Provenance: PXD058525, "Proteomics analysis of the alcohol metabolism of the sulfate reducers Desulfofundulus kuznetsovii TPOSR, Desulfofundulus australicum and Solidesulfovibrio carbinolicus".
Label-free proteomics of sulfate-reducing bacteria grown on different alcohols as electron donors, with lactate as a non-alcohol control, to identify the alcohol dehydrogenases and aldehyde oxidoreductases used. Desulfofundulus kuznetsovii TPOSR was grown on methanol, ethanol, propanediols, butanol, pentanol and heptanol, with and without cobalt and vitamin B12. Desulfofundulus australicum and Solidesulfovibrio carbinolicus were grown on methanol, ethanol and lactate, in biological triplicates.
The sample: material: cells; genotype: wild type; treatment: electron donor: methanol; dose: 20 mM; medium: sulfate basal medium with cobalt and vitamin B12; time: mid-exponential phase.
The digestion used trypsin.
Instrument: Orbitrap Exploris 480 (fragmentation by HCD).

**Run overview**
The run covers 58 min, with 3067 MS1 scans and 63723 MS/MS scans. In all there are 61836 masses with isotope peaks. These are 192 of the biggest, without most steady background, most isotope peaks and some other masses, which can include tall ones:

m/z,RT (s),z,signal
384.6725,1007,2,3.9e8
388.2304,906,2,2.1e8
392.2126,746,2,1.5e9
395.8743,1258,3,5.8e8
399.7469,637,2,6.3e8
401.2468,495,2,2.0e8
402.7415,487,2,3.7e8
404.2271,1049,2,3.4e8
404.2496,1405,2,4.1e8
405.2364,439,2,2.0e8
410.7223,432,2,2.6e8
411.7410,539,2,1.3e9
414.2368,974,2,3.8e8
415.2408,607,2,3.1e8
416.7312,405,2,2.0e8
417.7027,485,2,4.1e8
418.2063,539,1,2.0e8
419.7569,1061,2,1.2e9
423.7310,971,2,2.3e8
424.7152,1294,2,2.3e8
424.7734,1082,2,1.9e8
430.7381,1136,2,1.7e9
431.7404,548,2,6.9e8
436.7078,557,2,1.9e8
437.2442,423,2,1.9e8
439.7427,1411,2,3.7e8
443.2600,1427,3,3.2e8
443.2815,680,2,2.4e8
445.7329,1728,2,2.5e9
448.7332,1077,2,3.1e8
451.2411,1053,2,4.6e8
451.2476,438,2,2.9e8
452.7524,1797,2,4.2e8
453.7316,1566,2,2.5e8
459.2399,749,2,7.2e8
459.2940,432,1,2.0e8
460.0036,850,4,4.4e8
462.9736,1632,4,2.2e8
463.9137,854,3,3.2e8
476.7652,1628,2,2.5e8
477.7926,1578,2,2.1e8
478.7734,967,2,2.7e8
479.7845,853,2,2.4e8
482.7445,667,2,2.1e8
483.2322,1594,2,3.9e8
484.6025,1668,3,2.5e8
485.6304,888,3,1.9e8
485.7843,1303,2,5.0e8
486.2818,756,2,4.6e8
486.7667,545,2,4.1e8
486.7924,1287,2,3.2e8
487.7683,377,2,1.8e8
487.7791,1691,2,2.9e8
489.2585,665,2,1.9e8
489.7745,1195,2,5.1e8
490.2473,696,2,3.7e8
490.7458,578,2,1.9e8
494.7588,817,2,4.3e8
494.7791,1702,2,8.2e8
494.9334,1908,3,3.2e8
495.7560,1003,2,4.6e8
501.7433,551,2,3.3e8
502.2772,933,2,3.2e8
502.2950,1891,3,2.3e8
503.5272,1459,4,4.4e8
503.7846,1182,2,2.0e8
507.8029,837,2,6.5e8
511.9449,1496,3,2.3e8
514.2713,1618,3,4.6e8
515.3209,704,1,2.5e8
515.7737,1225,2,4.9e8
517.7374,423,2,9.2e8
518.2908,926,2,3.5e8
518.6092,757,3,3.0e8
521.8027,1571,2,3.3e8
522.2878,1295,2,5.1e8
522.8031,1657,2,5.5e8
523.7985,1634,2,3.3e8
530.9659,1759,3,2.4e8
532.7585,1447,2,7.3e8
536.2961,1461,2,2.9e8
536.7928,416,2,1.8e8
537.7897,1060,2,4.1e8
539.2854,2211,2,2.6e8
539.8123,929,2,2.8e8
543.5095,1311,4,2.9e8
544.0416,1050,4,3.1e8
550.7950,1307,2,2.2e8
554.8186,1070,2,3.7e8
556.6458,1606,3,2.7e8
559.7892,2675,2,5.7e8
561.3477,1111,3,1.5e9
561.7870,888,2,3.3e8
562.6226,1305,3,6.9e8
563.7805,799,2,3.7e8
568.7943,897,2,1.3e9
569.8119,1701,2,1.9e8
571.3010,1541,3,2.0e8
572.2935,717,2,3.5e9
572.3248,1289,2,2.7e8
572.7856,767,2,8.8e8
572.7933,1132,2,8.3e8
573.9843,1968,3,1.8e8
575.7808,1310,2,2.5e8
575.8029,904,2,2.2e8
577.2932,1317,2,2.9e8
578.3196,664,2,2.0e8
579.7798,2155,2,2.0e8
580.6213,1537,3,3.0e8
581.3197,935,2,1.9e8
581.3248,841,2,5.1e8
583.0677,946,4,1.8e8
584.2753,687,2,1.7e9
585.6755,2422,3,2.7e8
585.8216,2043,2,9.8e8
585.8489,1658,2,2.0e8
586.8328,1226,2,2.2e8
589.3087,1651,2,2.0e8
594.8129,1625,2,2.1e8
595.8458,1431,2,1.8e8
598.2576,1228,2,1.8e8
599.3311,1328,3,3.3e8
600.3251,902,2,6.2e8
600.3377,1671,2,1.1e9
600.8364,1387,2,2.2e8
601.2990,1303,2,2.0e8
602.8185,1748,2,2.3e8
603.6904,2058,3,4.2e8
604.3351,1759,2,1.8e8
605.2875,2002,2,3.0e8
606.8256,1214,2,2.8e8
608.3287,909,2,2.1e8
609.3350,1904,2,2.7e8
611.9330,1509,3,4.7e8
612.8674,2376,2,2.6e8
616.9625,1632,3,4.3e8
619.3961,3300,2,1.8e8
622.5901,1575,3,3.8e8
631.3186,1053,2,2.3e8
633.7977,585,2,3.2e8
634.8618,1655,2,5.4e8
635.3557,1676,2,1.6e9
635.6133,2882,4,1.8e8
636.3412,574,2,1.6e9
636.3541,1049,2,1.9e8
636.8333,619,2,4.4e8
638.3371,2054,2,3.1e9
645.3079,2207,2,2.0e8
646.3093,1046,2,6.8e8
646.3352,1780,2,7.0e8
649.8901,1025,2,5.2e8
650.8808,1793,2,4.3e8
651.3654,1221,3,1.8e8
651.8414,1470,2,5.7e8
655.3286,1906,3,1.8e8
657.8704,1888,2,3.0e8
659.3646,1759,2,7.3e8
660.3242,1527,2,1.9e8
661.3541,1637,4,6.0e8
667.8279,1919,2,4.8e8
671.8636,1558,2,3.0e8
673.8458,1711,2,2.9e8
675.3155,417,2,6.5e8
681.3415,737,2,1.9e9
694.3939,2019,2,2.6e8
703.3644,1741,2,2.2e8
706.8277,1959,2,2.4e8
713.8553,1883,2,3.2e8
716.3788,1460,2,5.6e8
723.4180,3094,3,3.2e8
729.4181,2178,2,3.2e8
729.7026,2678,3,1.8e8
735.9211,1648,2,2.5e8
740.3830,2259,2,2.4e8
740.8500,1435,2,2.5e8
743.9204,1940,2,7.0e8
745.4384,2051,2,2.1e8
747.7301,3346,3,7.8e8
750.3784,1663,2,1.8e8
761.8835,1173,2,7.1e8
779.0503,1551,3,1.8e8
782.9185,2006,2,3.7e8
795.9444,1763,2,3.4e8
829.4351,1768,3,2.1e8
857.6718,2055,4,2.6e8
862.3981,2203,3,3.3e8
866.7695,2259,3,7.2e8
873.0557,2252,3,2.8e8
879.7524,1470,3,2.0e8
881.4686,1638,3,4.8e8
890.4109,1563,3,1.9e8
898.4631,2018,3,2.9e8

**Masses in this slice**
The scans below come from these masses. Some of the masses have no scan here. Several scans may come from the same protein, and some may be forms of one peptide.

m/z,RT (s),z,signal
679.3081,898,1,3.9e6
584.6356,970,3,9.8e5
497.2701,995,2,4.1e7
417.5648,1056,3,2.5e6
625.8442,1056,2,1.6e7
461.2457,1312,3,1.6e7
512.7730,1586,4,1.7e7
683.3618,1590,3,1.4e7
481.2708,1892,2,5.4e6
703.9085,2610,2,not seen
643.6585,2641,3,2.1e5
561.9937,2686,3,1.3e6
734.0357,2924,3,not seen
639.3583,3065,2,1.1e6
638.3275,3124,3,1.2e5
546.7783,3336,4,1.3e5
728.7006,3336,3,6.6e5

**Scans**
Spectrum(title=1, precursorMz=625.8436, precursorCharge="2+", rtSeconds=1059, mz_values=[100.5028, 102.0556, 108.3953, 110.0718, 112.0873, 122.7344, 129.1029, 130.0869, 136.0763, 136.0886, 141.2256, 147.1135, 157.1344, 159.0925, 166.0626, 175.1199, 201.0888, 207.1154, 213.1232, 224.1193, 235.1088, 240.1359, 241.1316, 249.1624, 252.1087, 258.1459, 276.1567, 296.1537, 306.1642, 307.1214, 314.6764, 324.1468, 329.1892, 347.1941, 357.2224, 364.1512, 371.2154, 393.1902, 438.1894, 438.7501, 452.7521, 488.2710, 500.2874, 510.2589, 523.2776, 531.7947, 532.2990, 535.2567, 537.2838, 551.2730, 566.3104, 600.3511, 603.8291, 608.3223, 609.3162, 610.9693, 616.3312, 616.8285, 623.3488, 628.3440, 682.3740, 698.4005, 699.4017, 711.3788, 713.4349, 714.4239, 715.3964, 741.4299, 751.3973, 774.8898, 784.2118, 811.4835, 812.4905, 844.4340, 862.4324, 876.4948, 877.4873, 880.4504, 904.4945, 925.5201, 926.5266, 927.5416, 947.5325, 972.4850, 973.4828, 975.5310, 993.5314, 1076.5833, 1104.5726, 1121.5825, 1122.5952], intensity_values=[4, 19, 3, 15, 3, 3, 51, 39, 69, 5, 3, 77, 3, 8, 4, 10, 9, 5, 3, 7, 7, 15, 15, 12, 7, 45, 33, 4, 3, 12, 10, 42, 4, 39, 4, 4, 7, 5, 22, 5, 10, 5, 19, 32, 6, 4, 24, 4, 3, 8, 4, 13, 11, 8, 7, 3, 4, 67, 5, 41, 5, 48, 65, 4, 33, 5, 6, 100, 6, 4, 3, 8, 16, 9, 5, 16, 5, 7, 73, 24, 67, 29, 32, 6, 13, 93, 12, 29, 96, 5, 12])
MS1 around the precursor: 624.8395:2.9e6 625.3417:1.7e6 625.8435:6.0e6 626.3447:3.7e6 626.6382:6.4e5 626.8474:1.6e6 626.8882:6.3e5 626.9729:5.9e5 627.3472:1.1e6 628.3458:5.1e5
Matched peaks: y1 at 147.1135, y2 at 276.1567, y3 at 347.1941, y4 at 510.2589, y5 at 623.3488, y6 at 751.3973, y7 at 880.4504, y8 at 993.5314, b4 at 500.2874, b5 at 628.3440, b5^2 at 314.6764, b6 at 741.4299, b6^2 at 371.2154, b7 at 904.4945, b7^2 at 452.7521, b8 at 975.5310, b8^2 at 488.2710, b9 at 1104.5726, y1-18 at 129.1029, y1-17 at 130.0869, y2-18 at 258.1459, y7-18 at 862.4324, y9-18^2 at 566.3104, b2-17 at 241.1316, b5-17^2 at 306.1642, a5 at 600.3511, a6 at 713.4349, a7 at 876.4948, a8 at 947.5325, a9 at 1076.5833, internal AE at 201.0888, internal YA-28 at 207.1154, internal YA at 235.1088, internal YAE at 364.1512, immonium E at 102.0556, immonium R-17 at 112.0873, immonium Y at 136.0763
Call: TRLEQIYAEK (near certain)
From: Large ribosomal subunit protein uL5 (rplE, A0A4P6HML8, Solidesulfovibrio carbinolicus)
Probable co-eluting peptide: WHNIPQGQLR (2+), giving y1 at 175.1199, b2 at 324.1468, b3 at 438.1894, b4 at 551.2730, y6 at 698.4005, y7 at 811.4835

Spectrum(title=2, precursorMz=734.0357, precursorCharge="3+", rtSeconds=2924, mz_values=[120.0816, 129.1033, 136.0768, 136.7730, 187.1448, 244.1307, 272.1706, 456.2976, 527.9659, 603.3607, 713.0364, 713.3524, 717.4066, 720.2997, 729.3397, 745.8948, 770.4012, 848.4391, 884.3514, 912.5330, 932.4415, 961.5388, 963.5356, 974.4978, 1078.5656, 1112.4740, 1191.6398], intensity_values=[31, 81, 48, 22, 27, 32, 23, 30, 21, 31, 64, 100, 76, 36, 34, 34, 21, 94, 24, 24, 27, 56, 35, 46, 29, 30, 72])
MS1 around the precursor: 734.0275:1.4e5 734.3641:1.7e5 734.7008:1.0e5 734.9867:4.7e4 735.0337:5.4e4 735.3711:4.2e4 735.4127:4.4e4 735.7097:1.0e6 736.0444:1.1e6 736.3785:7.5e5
Matched peaks: y2 at 272.1706, y4 at 456.2976, y5 at 603.3607, y6 at 717.4066, y7 at 848.4391, y8 at 961.5388, immonium F at 120.0816, immonium Y at 136.0768
Call: DRM(ox)WDYLDKLMNFALPR (very likely)
From: Large ribosomal subunit protein uL5 (rplE, A0A4P6HML8, Solidesulfovibrio carbinolicus)

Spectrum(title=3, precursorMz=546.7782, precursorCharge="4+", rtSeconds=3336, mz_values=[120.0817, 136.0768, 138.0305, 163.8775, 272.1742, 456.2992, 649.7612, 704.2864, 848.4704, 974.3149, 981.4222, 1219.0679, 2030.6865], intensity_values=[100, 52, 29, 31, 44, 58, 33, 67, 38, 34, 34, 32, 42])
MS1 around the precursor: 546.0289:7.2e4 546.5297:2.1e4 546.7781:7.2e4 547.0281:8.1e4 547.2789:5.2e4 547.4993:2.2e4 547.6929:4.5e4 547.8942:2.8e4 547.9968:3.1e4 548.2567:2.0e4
Matched peaks: y2 at 272.1742, y4 at 456.2992, b5 at 704.2864, immonium F at 120.0817, immonium Y at 136.0768
Call: DRMWDYLDKLMNFALPR (toss-up)
From: Large ribosomal subunit protein uL5 (rplE, A0A4P6HML8, Solidesulfovibrio carbinolicus), if the peptide is right

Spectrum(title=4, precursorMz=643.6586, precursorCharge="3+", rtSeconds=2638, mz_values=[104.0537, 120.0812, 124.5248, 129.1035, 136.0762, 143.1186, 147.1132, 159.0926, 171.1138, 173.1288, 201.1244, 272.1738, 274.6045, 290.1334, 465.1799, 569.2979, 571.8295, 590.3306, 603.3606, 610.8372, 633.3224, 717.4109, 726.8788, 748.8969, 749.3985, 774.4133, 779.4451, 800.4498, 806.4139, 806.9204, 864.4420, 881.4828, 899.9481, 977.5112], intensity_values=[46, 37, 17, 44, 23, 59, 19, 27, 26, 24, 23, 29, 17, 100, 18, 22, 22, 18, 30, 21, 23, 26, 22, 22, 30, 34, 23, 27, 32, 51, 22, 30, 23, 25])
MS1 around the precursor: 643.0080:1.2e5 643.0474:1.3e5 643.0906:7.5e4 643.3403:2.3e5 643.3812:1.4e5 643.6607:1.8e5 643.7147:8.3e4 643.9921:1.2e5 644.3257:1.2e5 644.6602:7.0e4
Compared with scan 2, this peptide measures about 271.13 Da lighter. The peaks in common include scan 2's y2, y5 and y6.
Matched peaks: y2 at 272.1738, y5 at 603.3606, y6 at 717.4109, y7 at 864.4420, y8 at 977.5112, y10^2 at 610.8372, y12^2 at 748.8969, y13^2 at 806.4139, y13-64^2 at 774.4133, a2 at 290.1334, internal WDY at 465.1799, immonium M at 104.0537, immonium F at 120.0812, immonium Y at 136.0762, immonium W at 159.0926, y12^2 iso1 at 749.3985, y13^2 iso1 at 806.9204
Call: MWDYLDKLM(ox)NFALPR (near certain)
From: Large ribosomal subunit protein uL5 (rplE, A0A4P6HML8, Solidesulfovibrio carbinolicus)

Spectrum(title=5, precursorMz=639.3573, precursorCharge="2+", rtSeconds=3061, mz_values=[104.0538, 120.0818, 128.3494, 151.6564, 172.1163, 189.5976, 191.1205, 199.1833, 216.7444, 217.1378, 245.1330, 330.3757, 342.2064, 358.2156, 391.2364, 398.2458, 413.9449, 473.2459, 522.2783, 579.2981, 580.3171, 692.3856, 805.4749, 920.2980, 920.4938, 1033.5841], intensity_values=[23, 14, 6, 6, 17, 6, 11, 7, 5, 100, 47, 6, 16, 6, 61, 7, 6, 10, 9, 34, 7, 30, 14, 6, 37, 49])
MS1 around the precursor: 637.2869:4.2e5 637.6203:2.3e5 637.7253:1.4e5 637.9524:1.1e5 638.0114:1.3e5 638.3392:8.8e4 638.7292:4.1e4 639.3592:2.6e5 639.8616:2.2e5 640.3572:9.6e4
Matched peaks: y3 at 391.2364, y4 at 522.2783, y5 at 579.2981, y6 at 692.3856, y7 at 805.4749, y8 at 920.4938, y9 at 1033.5841, b2 at 245.1330, b3 at 358.2156, b4 at 473.2459, a2 at 217.1378, internal LLD at 342.2064, immonium M at 104.0538, immonium F at 120.0818
Call: MLLDLLGMPFK (near certain)
From: Large ribosomal subunit protein uL5 (rplE, A0A4P6HML8, Solidesulfovibrio carbinolicus)

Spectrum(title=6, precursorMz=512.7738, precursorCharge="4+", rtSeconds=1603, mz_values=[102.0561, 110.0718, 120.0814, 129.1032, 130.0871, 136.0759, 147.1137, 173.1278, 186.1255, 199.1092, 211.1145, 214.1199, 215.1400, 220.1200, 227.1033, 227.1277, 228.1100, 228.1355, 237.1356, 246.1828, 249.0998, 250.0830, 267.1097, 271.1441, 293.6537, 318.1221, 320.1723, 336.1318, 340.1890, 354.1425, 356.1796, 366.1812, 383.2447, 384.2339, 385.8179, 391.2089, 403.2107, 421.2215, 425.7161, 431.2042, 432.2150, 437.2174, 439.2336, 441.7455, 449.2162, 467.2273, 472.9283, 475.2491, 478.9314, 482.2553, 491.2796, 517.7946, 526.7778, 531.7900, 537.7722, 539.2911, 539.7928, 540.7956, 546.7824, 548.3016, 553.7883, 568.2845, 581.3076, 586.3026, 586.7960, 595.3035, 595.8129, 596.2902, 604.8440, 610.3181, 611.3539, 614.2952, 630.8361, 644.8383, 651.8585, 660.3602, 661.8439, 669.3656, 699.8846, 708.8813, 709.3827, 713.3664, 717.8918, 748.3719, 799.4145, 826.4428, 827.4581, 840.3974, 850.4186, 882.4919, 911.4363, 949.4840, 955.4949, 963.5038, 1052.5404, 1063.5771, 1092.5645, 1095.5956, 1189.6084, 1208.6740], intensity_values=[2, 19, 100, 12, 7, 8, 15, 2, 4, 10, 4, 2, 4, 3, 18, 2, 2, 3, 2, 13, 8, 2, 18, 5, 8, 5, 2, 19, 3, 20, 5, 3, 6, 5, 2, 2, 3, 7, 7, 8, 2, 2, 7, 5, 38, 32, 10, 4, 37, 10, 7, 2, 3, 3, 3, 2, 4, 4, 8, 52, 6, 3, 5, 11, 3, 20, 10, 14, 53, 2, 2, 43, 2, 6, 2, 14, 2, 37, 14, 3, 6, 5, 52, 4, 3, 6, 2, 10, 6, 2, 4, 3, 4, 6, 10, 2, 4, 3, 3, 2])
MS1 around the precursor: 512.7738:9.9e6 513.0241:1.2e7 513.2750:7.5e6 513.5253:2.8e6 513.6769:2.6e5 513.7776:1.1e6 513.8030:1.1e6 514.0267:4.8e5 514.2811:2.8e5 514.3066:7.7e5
Matched peaks: y1 at 147.1137, y2 at 246.1828, y3 at 383.2447, y5 at 611.3539, y6^2 at 384.2339, y7 at 882.4919, y7^2 at 441.7455, y8^2 at 491.2796, y9 at 1095.5956, y9^2 at 548.3016, y10 at 1208.6740, y10^2 at 604.8440, y11^2 at 669.3656, y12^2 at 717.8918, y12^3 at 478.9314, b2 at 267.1097, b3 at 354.1425, b4 at 467.2273, b5 at 614.2952, b6^2 at 356.1796, b7 at 840.3974, y1-18 at 129.1032, y1-17 at 130.0871, y9-18^2 at 539.2911, y9-17^2 at 539.7928, y11-18^2 at 660.3602, y12-18^2 at 708.8813, y12-17^2 at 709.3827, b2-18 at 249.0998, b3-18 at 336.1318, b4-18 at 449.2162, b5-18 at 596.2902, a1 at 102.0561, a4 at 439.2336, a5 at 586.3026, internal NV-28 at 186.1255, internal PE-28 at 199.1092, internal NV at 214.1199, internal PE at 227.1033, internal IN at 228.1355, internal HV at 237.1356, internal PEI at 340.1890, internal VEH at 366.1812, immonium H at 110.0718, immonium F at 120.0814
Call: EHSIFPEINVDRVEHVK (near certain)
From: Large ribosomal subunit protein uL5 (rplE, A0A4P6HML8, Solidesulfovibrio carbinolicus)

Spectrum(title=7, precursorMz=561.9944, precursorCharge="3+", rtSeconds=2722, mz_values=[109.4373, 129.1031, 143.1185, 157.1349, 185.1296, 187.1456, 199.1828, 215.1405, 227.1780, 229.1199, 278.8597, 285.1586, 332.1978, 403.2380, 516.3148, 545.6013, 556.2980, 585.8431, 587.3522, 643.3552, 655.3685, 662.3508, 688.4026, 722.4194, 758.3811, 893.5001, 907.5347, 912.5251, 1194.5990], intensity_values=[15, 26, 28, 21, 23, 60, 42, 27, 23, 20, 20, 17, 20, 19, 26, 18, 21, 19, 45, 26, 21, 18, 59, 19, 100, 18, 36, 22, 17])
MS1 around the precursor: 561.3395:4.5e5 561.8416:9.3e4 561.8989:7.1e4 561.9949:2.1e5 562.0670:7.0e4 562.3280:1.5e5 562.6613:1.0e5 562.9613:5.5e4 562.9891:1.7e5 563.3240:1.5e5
Matched peaks: y3 at 332.1978, y4 at 403.2380, y5 at 516.3148, y6 at 587.3522, y7 at 688.4026, b2 at 227.1780, b5 at 556.2980, b6 at 655.3685, y1-18 at 129.1031, y9-18 at 912.5251, a2 at 199.1828
Call: LIEEAVVELTAIAGQK (near certain)
From: Large ribosomal subunit protein uL5 (rplE, A0A4P6HML8, Solidesulfovibrio carbinolicus)

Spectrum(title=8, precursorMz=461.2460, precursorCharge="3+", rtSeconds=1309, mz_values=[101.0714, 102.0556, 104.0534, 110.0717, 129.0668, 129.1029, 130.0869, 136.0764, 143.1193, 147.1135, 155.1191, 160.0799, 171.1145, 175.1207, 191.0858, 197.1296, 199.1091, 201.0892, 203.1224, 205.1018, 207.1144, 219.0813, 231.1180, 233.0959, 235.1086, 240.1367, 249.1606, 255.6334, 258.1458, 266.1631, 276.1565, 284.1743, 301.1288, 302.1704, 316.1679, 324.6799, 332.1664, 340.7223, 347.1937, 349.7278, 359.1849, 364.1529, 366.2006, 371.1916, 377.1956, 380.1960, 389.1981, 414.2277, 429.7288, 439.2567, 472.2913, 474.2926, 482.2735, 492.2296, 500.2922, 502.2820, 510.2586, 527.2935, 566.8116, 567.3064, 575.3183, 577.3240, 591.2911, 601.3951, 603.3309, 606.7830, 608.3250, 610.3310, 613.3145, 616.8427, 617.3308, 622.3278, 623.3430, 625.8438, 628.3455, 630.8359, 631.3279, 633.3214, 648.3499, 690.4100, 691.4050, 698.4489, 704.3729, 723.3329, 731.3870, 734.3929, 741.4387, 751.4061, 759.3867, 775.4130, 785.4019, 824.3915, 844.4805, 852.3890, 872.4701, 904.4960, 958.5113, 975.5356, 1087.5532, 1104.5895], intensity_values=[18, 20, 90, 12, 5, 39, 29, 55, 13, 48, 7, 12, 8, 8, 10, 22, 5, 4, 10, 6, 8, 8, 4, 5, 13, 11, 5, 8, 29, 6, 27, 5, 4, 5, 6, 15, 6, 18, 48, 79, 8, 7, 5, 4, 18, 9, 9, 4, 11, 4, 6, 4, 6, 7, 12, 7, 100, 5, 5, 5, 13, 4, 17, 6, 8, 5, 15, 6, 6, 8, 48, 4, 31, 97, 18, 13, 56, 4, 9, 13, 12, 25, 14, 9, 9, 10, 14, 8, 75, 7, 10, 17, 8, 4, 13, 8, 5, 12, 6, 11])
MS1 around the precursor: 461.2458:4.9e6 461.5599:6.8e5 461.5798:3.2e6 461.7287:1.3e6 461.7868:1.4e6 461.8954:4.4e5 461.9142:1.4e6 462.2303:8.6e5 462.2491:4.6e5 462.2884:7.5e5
Compared with scan 1, the neutral mass is about 131.04 Da heavier. The peaks in common include that scan's y1, y2, y3, y4, y5 and y6. Shifted by that mass, divided by the ion's charge: scan 1's b4 to 631.3279 (b5 here), b5 to 759.3867 (b6 here), b5^2 to 380.1960 (b6^2 here), b6 to 872.4701 (b7 here).
Matched peaks: y1 at 147.1135, y2 at 276.1565, y3 at 347.1937, y4 at 510.2586, y4^2 at 255.6334, y5 at 623.3430, y6 at 751.4061, y9^2 at 575.3183, y10^2 at 625.8438, b2 at 233.0959, b3 at 389.1981, b4 at 502.2820, b5 at 631.3279, b5^2 at 316.1679, b6 at 759.3867, b6^2 at 380.1960, b7 at 872.4701, y1-18 at 129.1029, y1-17 at 130.0869, y2-18 at 258.1458, y9-17^2 at 566.8116, y10-18^2 at 616.8427, y10-17^2 at 617.3308, b3-18 at 371.1916, b5-18 at 613.3145, a2 at 205.1018, a5 at 603.3309, a6 at 731.3870, a7 at 844.4805, internal AE at 201.0892, internal YA-28 at 207.1144, internal YA at 235.1086, internal YAE at 364.1529, internal RLEQ at 527.2935, immonium Q at 101.0714, immonium E at 102.0556, immonium M at 104.0534, immonium Y at 136.0764
Call: MTRLEQIYAEK (near certain)
From: Large ribosomal subunit protein uL5 (rplE, A0A4P6HML8, Solidesulfovibrio carbinolicus)

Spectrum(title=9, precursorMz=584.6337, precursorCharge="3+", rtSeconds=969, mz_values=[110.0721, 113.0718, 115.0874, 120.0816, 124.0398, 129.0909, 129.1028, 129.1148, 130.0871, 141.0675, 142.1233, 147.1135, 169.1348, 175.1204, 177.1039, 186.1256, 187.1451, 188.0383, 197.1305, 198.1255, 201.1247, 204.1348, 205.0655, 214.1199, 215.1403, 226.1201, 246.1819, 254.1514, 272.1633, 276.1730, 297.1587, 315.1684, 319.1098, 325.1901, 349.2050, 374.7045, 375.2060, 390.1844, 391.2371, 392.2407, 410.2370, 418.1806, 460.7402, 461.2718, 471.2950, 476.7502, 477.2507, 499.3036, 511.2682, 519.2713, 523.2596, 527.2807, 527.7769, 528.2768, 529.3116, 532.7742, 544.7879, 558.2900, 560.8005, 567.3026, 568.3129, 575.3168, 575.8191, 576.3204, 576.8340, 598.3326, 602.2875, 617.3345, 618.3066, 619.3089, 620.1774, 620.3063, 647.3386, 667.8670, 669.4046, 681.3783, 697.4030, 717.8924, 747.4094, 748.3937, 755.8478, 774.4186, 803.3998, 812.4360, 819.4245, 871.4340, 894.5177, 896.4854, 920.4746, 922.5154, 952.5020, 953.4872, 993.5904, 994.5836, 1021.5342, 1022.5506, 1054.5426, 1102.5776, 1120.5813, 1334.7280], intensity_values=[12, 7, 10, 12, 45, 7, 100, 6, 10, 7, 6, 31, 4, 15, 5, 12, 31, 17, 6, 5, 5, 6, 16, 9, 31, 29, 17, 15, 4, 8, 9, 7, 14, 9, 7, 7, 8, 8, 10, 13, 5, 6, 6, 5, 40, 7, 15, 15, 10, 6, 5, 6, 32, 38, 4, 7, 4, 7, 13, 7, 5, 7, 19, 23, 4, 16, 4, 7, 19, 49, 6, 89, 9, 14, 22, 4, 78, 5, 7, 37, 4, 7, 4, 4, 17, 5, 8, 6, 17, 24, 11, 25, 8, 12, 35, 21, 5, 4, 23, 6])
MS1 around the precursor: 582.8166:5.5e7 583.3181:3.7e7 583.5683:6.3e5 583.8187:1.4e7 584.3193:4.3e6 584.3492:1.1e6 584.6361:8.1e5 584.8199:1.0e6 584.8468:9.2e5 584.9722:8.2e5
Matched peaks: y1 at 147.1135, y2 at 204.1348, y4 at 461.2718, y6 at 647.3386, y7 at 748.3937, y7^2 at 374.7045, y8 at 819.4245, y9 at 920.4746, y9^2 at 460.7402, y10 at 1021.5342, y10^2 at 511.2682, y11 at 1120.5813, y11^2 at 560.8005, y12^2 at 617.3345, y13 at 1334.7280, y13^2 at 667.8670, y15^2 at 774.4186, b2 at 205.0655, b3 at 319.1098, b4 at 418.1806, b16^2 at 803.3998, y1-18 at 129.1028, y1-17 at 130.0871, y2-18 at 186.1256, y3-18 at 315.1684, y5-18 at 558.2900, y11-18 at 1102.5776, b2-64 at 141.0675, b6-64 at 568.3129, a4 at 390.1844
Call: GM(ox)NVTIVTTATADKEGK (near certain)
From: Large ribosomal subunit protein uL5 (rplE, A0A4P6HML8, Solidesulfovibrio carbinolicus)

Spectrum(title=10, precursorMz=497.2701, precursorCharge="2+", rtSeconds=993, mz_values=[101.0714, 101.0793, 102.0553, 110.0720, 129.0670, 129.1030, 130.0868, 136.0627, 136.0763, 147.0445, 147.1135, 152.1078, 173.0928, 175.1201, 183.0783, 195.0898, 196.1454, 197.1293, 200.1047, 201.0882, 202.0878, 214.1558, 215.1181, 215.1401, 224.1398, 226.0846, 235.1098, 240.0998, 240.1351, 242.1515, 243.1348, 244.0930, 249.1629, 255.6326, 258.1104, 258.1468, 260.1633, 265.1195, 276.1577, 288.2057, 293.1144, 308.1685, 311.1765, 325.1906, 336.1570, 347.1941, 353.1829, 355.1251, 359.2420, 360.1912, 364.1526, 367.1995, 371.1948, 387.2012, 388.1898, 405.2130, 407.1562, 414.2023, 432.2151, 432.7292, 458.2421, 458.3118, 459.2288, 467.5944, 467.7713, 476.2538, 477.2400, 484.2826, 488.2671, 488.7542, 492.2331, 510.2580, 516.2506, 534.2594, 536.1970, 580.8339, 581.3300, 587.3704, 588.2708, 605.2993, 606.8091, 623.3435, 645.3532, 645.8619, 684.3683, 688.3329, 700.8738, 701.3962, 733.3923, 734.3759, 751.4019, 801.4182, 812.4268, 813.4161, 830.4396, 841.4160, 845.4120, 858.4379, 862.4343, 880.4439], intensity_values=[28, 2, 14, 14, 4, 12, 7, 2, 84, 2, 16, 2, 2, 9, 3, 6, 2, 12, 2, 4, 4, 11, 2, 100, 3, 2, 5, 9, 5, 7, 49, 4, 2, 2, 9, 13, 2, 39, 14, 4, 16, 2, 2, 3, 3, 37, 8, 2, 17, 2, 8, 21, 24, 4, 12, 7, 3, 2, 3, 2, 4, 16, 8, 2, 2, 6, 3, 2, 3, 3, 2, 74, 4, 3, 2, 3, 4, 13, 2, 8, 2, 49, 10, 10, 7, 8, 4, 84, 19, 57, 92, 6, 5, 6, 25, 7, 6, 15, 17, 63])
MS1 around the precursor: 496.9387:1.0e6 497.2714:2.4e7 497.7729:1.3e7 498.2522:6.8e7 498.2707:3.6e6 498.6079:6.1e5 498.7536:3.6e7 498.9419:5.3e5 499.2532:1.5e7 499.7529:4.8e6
Compared with scan 1, the neutral mass is about 257.15 Da lighter. Recurring here: scan 1's y1, y2, y3, y4, y5, y6 and y7. Shifted by that mass: that scan's b4 to 243.1348 (b2 here), b5 to 371.1948 (b3 here), b6 to 484.2826 (b4 here).
Matched peaks: y1 at 147.1135, y2 at 276.1577, y3 at 347.1941, y4 at 510.2580, y4^2 at 255.6326, y5 at 623.3435, y6 at 751.4019, y7 at 880.4439, b2 at 243.1348, b3 at 371.1948, b4 at 484.2826, y1-18 at 129.1030, y1-17 at 130.0868, y2-18 at 258.1468, y6-18 at 733.3923, y6-17 at 734.3759, y6-18^2 at 367.1995, y7-18 at 862.4343, y7-17^2 at 432.2151, b3-18 at 353.1829, a2 at 215.1401, parent-18^2 at 488.2671, parent-17^2 at 488.7542, internal AE-28 at 173.0928, internal AE-18 at 183.0783, internal AE at 201.0882, internal QI-28 at 214.1558, internal YA at 235.1098, internal EQ-18 at 240.0998, internal QI at 242.1515, internal EQ at 258.1104, internal YAE at 364.1526, internal QIY at 405.2130, internal QIYA at 476.2538, internal IYAE at 477.2400, internal EQIY at 534.2594, immonium Q at 101.0714, immonium E at 102.0553, immonium Y at 136.0763
Call: LEQIYAEK (near certain)
From: Large ribosomal subunit protein uL5 (rplE, A0A4P6HML8, Solidesulfovibrio carbinolicus)
Probable co-eluting peptide: YENEVALR (2+), giving y1 at 175.1201, y2 at 288.2057, b2 at 293.1144, y3 at 359.2420, b3 at 407.1562, y4 at 458.3118, y6 at 701.3962, y7 at 830.4396

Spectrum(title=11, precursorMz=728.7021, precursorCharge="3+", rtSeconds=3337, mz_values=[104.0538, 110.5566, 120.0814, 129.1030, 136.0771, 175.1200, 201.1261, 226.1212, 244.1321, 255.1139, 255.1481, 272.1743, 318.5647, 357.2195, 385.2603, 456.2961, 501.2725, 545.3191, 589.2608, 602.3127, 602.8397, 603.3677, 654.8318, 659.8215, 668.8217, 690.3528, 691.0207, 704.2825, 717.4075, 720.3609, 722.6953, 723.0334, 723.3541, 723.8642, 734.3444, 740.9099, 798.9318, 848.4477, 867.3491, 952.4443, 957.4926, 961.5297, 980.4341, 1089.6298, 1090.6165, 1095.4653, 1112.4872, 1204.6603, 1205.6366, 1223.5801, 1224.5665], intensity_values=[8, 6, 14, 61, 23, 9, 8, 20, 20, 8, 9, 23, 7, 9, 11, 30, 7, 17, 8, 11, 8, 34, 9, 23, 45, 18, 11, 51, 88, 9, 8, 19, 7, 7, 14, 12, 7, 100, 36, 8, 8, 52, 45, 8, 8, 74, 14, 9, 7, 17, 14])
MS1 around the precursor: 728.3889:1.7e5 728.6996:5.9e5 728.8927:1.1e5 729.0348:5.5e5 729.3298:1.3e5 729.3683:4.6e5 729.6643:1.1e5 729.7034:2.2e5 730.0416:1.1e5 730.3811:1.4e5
Compared with scan 2, this peptide measures about 16.00 Da lighter. Shared peaks include scan 2's y2, y4, y5, y6, y7 and y8.
Matched peaks: y1 at 175.1200, y2 at 272.1743, y3 at 385.2603, y4 at 456.2961, y5 at 603.3677, y6 at 717.4075, y7 at 848.4477, y8 at 961.5297, y9 at 1089.6298, y9^2 at 545.3191, y10 at 1204.6603, y10^2 at 602.8397, y12^2 at 740.9099, y16^3 at 690.3528, b4 at 589.2608, b5 at 704.2825, b6 at 867.3491, b7 at 980.4341, b8 at 1095.4653, b10^2 at 668.8217, b11^2 at 734.3444, y2-17 at 255.1481, b2-17 at 255.1139, b10-18^2 at 659.8215, a7 at 952.4443, parent-18^3 at 722.6953, parent-17^3 at 723.0334, internal DK at 244.1321, immonium M at 104.0538, immonium F at 120.0814, immonium Y at 136.0771
Call: DRMWDYLDKLMNFALPR (near certain)
From: Large ribosomal subunit protein uL5 (rplE, A0A4P6HML8, Solidesulfovibrio carbinolicus)

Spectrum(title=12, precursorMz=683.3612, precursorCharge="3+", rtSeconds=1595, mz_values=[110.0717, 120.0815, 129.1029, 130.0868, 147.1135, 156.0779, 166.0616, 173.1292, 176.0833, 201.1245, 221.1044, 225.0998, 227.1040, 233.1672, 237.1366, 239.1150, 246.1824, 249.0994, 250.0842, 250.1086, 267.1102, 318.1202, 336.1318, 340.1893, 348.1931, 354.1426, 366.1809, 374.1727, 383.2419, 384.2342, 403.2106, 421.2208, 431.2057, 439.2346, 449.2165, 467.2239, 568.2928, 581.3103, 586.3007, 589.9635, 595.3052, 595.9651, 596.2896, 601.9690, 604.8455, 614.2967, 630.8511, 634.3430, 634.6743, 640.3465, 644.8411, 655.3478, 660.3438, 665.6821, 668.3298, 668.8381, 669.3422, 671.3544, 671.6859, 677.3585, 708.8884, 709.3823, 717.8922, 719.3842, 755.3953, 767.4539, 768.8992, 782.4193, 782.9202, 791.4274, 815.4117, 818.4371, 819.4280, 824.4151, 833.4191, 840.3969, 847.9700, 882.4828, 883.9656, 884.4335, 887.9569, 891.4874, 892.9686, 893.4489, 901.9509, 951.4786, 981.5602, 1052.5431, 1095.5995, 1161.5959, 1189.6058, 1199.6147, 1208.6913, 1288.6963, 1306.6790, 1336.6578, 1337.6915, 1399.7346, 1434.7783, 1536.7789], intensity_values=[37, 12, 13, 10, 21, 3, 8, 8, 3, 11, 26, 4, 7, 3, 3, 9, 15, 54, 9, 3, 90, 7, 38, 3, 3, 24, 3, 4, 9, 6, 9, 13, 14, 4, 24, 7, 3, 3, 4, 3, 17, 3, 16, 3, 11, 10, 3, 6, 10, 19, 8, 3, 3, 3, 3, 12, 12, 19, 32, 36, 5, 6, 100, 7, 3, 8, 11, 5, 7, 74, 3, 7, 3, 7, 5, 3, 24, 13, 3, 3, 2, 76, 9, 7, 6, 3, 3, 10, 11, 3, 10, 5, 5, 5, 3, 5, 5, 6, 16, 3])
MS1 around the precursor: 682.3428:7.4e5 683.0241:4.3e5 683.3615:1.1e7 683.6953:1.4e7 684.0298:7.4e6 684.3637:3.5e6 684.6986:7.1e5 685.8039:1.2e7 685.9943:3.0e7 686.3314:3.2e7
Same neutral mass as scan 6, in a different charge state and at about the same time. The peaks in common include that scan's y2, y3, y6^2, y7, y9, y10, y10^2 and y12^2.
Matched peaks: y1 at 147.1135, y2 at 246.1824, y3 at 383.2419, y6 at 767.4539, y6^2 at 384.2342, y7 at 882.4828, y8 at 981.5602, y9 at 1095.5995, y10 at 1208.6913, y10^2 at 604.8455, y12 at 1434.7783, y12^2 at 717.8922, y13^2 at 791.4274, y14^2 at 847.9700, y15^2 at 891.4874, y16^3 at 640.3465, b2 at 267.1102, b3 at 354.1426, b4 at 467.2239, b5 at 614.2967, b7 at 840.3969, b13 at 1536.7789, b13^2 at 768.8992, b14^2 at 833.4191, b15^2 at 901.9509, b16^2 at 951.4786, y1-18 at 129.1029, y1-17 at 130.0868, y12-18^2 at 708.8884, y12-17^2 at 709.3823, y13-18^2 at 782.4193, y13-17^2 at 782.9202, b2-18 at 249.0994, b3-18 at 336.1318, b4-18 at 449.2165, b5-18 at 596.2896, b14-18^2 at 824.4151, a2 at 239.1150, a4 at 439.2346, a5 at 586.3007, parent-18^3 at 677.3585, internal SI-28 at 173.1292, internal SI at 201.1245, internal HS at 225.0998, internal PE at 227.1040, internal HV at 237.1366, internal PEI at 340.1893, internal SIF at 348.1931, internal VEH at 366.1809, internal FPE at 374.1727, internal PEINVD at 668.3298, immonium H at 110.0717, immonium F at 120.0815
Call: EHSIFPEINVDRVEHVK (near certain)
From: Large ribosomal subunit protein uL5 (rplE, A0A4P6HML8, Solidesulfovibrio carbinolicus)

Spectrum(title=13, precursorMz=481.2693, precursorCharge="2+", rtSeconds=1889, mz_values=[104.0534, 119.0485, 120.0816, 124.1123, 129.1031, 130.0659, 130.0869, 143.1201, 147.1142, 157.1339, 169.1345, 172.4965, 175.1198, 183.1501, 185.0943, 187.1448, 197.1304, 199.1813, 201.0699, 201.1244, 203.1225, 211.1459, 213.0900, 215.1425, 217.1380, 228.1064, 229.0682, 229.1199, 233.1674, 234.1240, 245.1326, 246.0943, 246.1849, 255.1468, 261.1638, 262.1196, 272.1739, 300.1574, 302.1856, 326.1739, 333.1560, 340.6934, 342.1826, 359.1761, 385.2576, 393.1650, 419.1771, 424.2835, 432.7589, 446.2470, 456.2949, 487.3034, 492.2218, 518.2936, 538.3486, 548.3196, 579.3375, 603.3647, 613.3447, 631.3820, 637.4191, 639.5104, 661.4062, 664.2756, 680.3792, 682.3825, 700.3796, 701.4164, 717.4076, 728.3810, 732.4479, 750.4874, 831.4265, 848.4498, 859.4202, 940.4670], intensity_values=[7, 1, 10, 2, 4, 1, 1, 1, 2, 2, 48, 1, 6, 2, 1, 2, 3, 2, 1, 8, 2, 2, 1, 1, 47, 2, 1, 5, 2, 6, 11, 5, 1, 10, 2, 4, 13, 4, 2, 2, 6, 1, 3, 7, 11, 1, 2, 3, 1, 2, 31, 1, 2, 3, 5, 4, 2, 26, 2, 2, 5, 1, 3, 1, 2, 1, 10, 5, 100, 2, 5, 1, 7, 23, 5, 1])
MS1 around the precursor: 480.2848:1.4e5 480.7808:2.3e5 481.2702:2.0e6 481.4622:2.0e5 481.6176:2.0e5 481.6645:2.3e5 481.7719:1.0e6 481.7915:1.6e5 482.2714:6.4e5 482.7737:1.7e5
Compared with scan 11, this peptide measures about 1222.56 Da lighter. Shared peaks include that scan's y1, y2, y3, y4, y5, y6 and y7.
Matched peaks: y1 at 175.1198, y2 at 272.1739, y3 at 385.2576, y4 at 456.2949, y5 at 603.3647, y5^2 at 302.1856, y6 at 717.4076, y7 at 848.4498, b2 at 245.1326, b3 at 359.1761, y2-17 at 255.1468, y6-17 at 700.3796, y7-17 at 831.4265, a2 at 217.1380, internal LP-28 at 183.1501, internal LP at 211.1459, internal NF-28 at 234.1240, internal MN at 246.0943, internal NF at 262.1196, internal NFA at 333.1560, immonium M at 104.0534, immonium F at 120.0816
Call: LMNFALPR (near certain)
From: Large ribosomal subunit protein uL5 (rplE, A0A4P6HML8, Solidesulfovibrio carbinolicus)

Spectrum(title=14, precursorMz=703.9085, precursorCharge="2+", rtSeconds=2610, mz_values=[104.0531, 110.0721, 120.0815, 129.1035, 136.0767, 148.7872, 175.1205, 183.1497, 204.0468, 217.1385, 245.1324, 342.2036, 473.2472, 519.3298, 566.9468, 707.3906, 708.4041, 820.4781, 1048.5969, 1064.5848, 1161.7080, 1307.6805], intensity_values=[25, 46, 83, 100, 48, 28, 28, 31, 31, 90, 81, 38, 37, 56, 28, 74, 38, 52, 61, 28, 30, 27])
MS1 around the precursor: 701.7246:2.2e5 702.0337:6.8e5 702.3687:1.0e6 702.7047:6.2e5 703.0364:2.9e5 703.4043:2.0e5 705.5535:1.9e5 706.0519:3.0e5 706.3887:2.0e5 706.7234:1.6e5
Matched peaks: y4 at 519.3298, y6 at 707.3906, y7 at 820.4781, y9 at 1048.5969, b2 at 245.1324, b4 at 473.2472, y1-18 at 129.1035, a2 at 217.1385, internal LLD at 342.2036, immonium M at 104.0531, immonium F at 120.0815
Call: MLLDLLGMPFKK picked at isotope +1 (near certain)
From: Large ribosomal subunit protein uL5 (rplE, A0A4P6HML8, Solidesulfovibrio carbinolicus)

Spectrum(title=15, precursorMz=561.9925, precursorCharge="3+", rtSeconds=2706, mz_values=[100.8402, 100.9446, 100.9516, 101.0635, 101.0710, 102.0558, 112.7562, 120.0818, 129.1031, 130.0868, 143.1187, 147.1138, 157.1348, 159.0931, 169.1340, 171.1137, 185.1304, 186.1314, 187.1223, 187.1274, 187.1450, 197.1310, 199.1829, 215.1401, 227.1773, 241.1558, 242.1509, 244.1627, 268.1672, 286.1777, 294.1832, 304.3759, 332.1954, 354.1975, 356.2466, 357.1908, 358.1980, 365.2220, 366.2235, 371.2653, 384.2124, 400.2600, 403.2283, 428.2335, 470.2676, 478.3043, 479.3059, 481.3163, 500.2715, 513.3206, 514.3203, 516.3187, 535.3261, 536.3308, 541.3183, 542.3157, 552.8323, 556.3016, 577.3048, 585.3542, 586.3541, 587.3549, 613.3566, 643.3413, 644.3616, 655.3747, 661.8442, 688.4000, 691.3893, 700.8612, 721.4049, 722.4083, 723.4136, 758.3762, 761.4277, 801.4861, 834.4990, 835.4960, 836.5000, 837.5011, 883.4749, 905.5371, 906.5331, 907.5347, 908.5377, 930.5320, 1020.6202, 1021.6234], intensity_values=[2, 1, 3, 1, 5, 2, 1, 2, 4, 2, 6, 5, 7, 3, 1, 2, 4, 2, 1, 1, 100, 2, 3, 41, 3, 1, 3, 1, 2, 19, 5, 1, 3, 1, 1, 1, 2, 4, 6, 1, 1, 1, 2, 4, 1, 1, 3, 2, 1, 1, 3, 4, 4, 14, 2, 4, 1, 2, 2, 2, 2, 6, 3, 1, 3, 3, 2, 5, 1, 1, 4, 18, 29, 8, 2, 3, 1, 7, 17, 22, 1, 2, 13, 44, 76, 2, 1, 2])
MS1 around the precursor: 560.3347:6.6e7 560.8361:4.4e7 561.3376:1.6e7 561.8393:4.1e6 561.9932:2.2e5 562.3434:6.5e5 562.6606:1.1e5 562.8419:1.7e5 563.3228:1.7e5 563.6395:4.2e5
Same precursor as scan 7 and at about the same time. The peaks in common include scan 7's b2, b5, b6, y3, y4, y5, y6 and y7.
Matched peaks: y1 at 147.1138, y3 at 332.1954, y4 at 403.2283, y5 at 516.3187, y6 at 587.3549, y6^2 at 294.1832, y7 at 688.4000, y8 at 801.4861, y9 at 930.5320, b2 at 227.1773, b5 at 556.3016, b6 at 655.3747, b8 at 883.4749, y1-18 at 129.1031, y1-17 at 130.0868, a2 at 199.1829, immonium Q at 101.0710, immonium E at 102.0558
Call: LIEEAVVELTAIAGQK (very likely)
From: Large ribosomal subunit protein uL5 (rplE, A0A4P6HML8, Solidesulfovibrio carbinolicus)

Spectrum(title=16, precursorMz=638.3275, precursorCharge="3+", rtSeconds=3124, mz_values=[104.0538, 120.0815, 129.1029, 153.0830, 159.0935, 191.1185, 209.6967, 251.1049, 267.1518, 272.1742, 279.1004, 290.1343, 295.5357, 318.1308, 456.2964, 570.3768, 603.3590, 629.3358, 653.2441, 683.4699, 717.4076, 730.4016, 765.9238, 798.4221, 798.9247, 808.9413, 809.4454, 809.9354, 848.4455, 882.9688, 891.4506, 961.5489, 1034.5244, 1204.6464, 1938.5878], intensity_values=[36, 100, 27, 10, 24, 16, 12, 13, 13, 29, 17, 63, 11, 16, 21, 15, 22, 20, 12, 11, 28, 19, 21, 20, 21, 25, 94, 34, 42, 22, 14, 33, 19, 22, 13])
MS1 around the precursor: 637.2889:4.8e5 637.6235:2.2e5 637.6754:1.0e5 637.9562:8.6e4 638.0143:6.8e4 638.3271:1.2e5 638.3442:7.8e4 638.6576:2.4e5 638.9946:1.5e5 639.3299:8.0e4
Relative to scan 4, this peptide measures about 15.99 Da lighter. Recurring here: scan 4's y2, y5 and y6. Moved by the same mass, divided by the ion's charge: scan 4's y7 to 848.4455, y13^2 to 798.4221.
Matched peaks: y2 at 272.1742, y4 at 456.2964, y5 at 603.3590, y6 at 717.4076, y7 at 848.4455, y10 at 1204.6464, y13^2 at 798.4221, y14^2 at 891.4506, b2 at 318.1308, a2 at 290.1343, internal DY-28 at 251.1049, internal DY at 279.1004, immonium M at 104.0538, immonium F at 120.0815, immonium W at 159.0935, y13^2 iso1 at 798.9247
Call: MWDYLDKLMNFALPR (near certain)
From: Large ribosomal subunit protein uL5 (rplE, A0A4P6HML8, Solidesulfovibrio carbinolicus)

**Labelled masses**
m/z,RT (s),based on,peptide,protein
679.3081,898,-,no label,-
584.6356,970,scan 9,GM(ox)NVTIVTTATADKEGK,rplE
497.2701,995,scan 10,LEQIYAEK,rplE
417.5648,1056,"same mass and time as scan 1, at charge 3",TRLEQIYAEK,rplE
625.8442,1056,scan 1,TRLEQIYAEK,rplE
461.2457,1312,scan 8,MTRLEQIYAEK,rplE
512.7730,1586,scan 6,EHSIFPEINVDRVEHVK,rplE
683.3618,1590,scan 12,EHSIFPEINVDRVEHVK,rplE
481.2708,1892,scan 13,LMNFALPR,rplE
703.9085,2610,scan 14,MLLDLLGMPFKK picked at isotope +1,rplE
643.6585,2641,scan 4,MWDYLDKLM(ox)NFALPR,rplE
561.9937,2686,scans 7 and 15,LIEEAVVELTAIAGQK,rplE
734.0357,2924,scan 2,DRM(ox)WDYLDKLMNFALPR,rplE
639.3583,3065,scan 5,MLLDLLGMPFK,rplE
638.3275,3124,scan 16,MWDYLDKLMNFALPR,rplE
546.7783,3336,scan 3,DRMWDYLDKLMNFALPR (uncertain),"rplE, if the peptide is right"
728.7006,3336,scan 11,DRMWDYLDKLMNFALPR,rplE

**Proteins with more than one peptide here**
- Scans 1, 2, 4, 5, 6, 7, 8, 9, 10, 11, 12, 13, 14, 15 and 16: 11 peptides of Large ribosomal subunit protein uL5 (rplE, A0A4P6HML8, Solidesulfovibrio carbinolicus). These scans cover residues 1-11, 49-64, 94-110 and 134-179 of its 179 residues. Scan 3 may belong here too.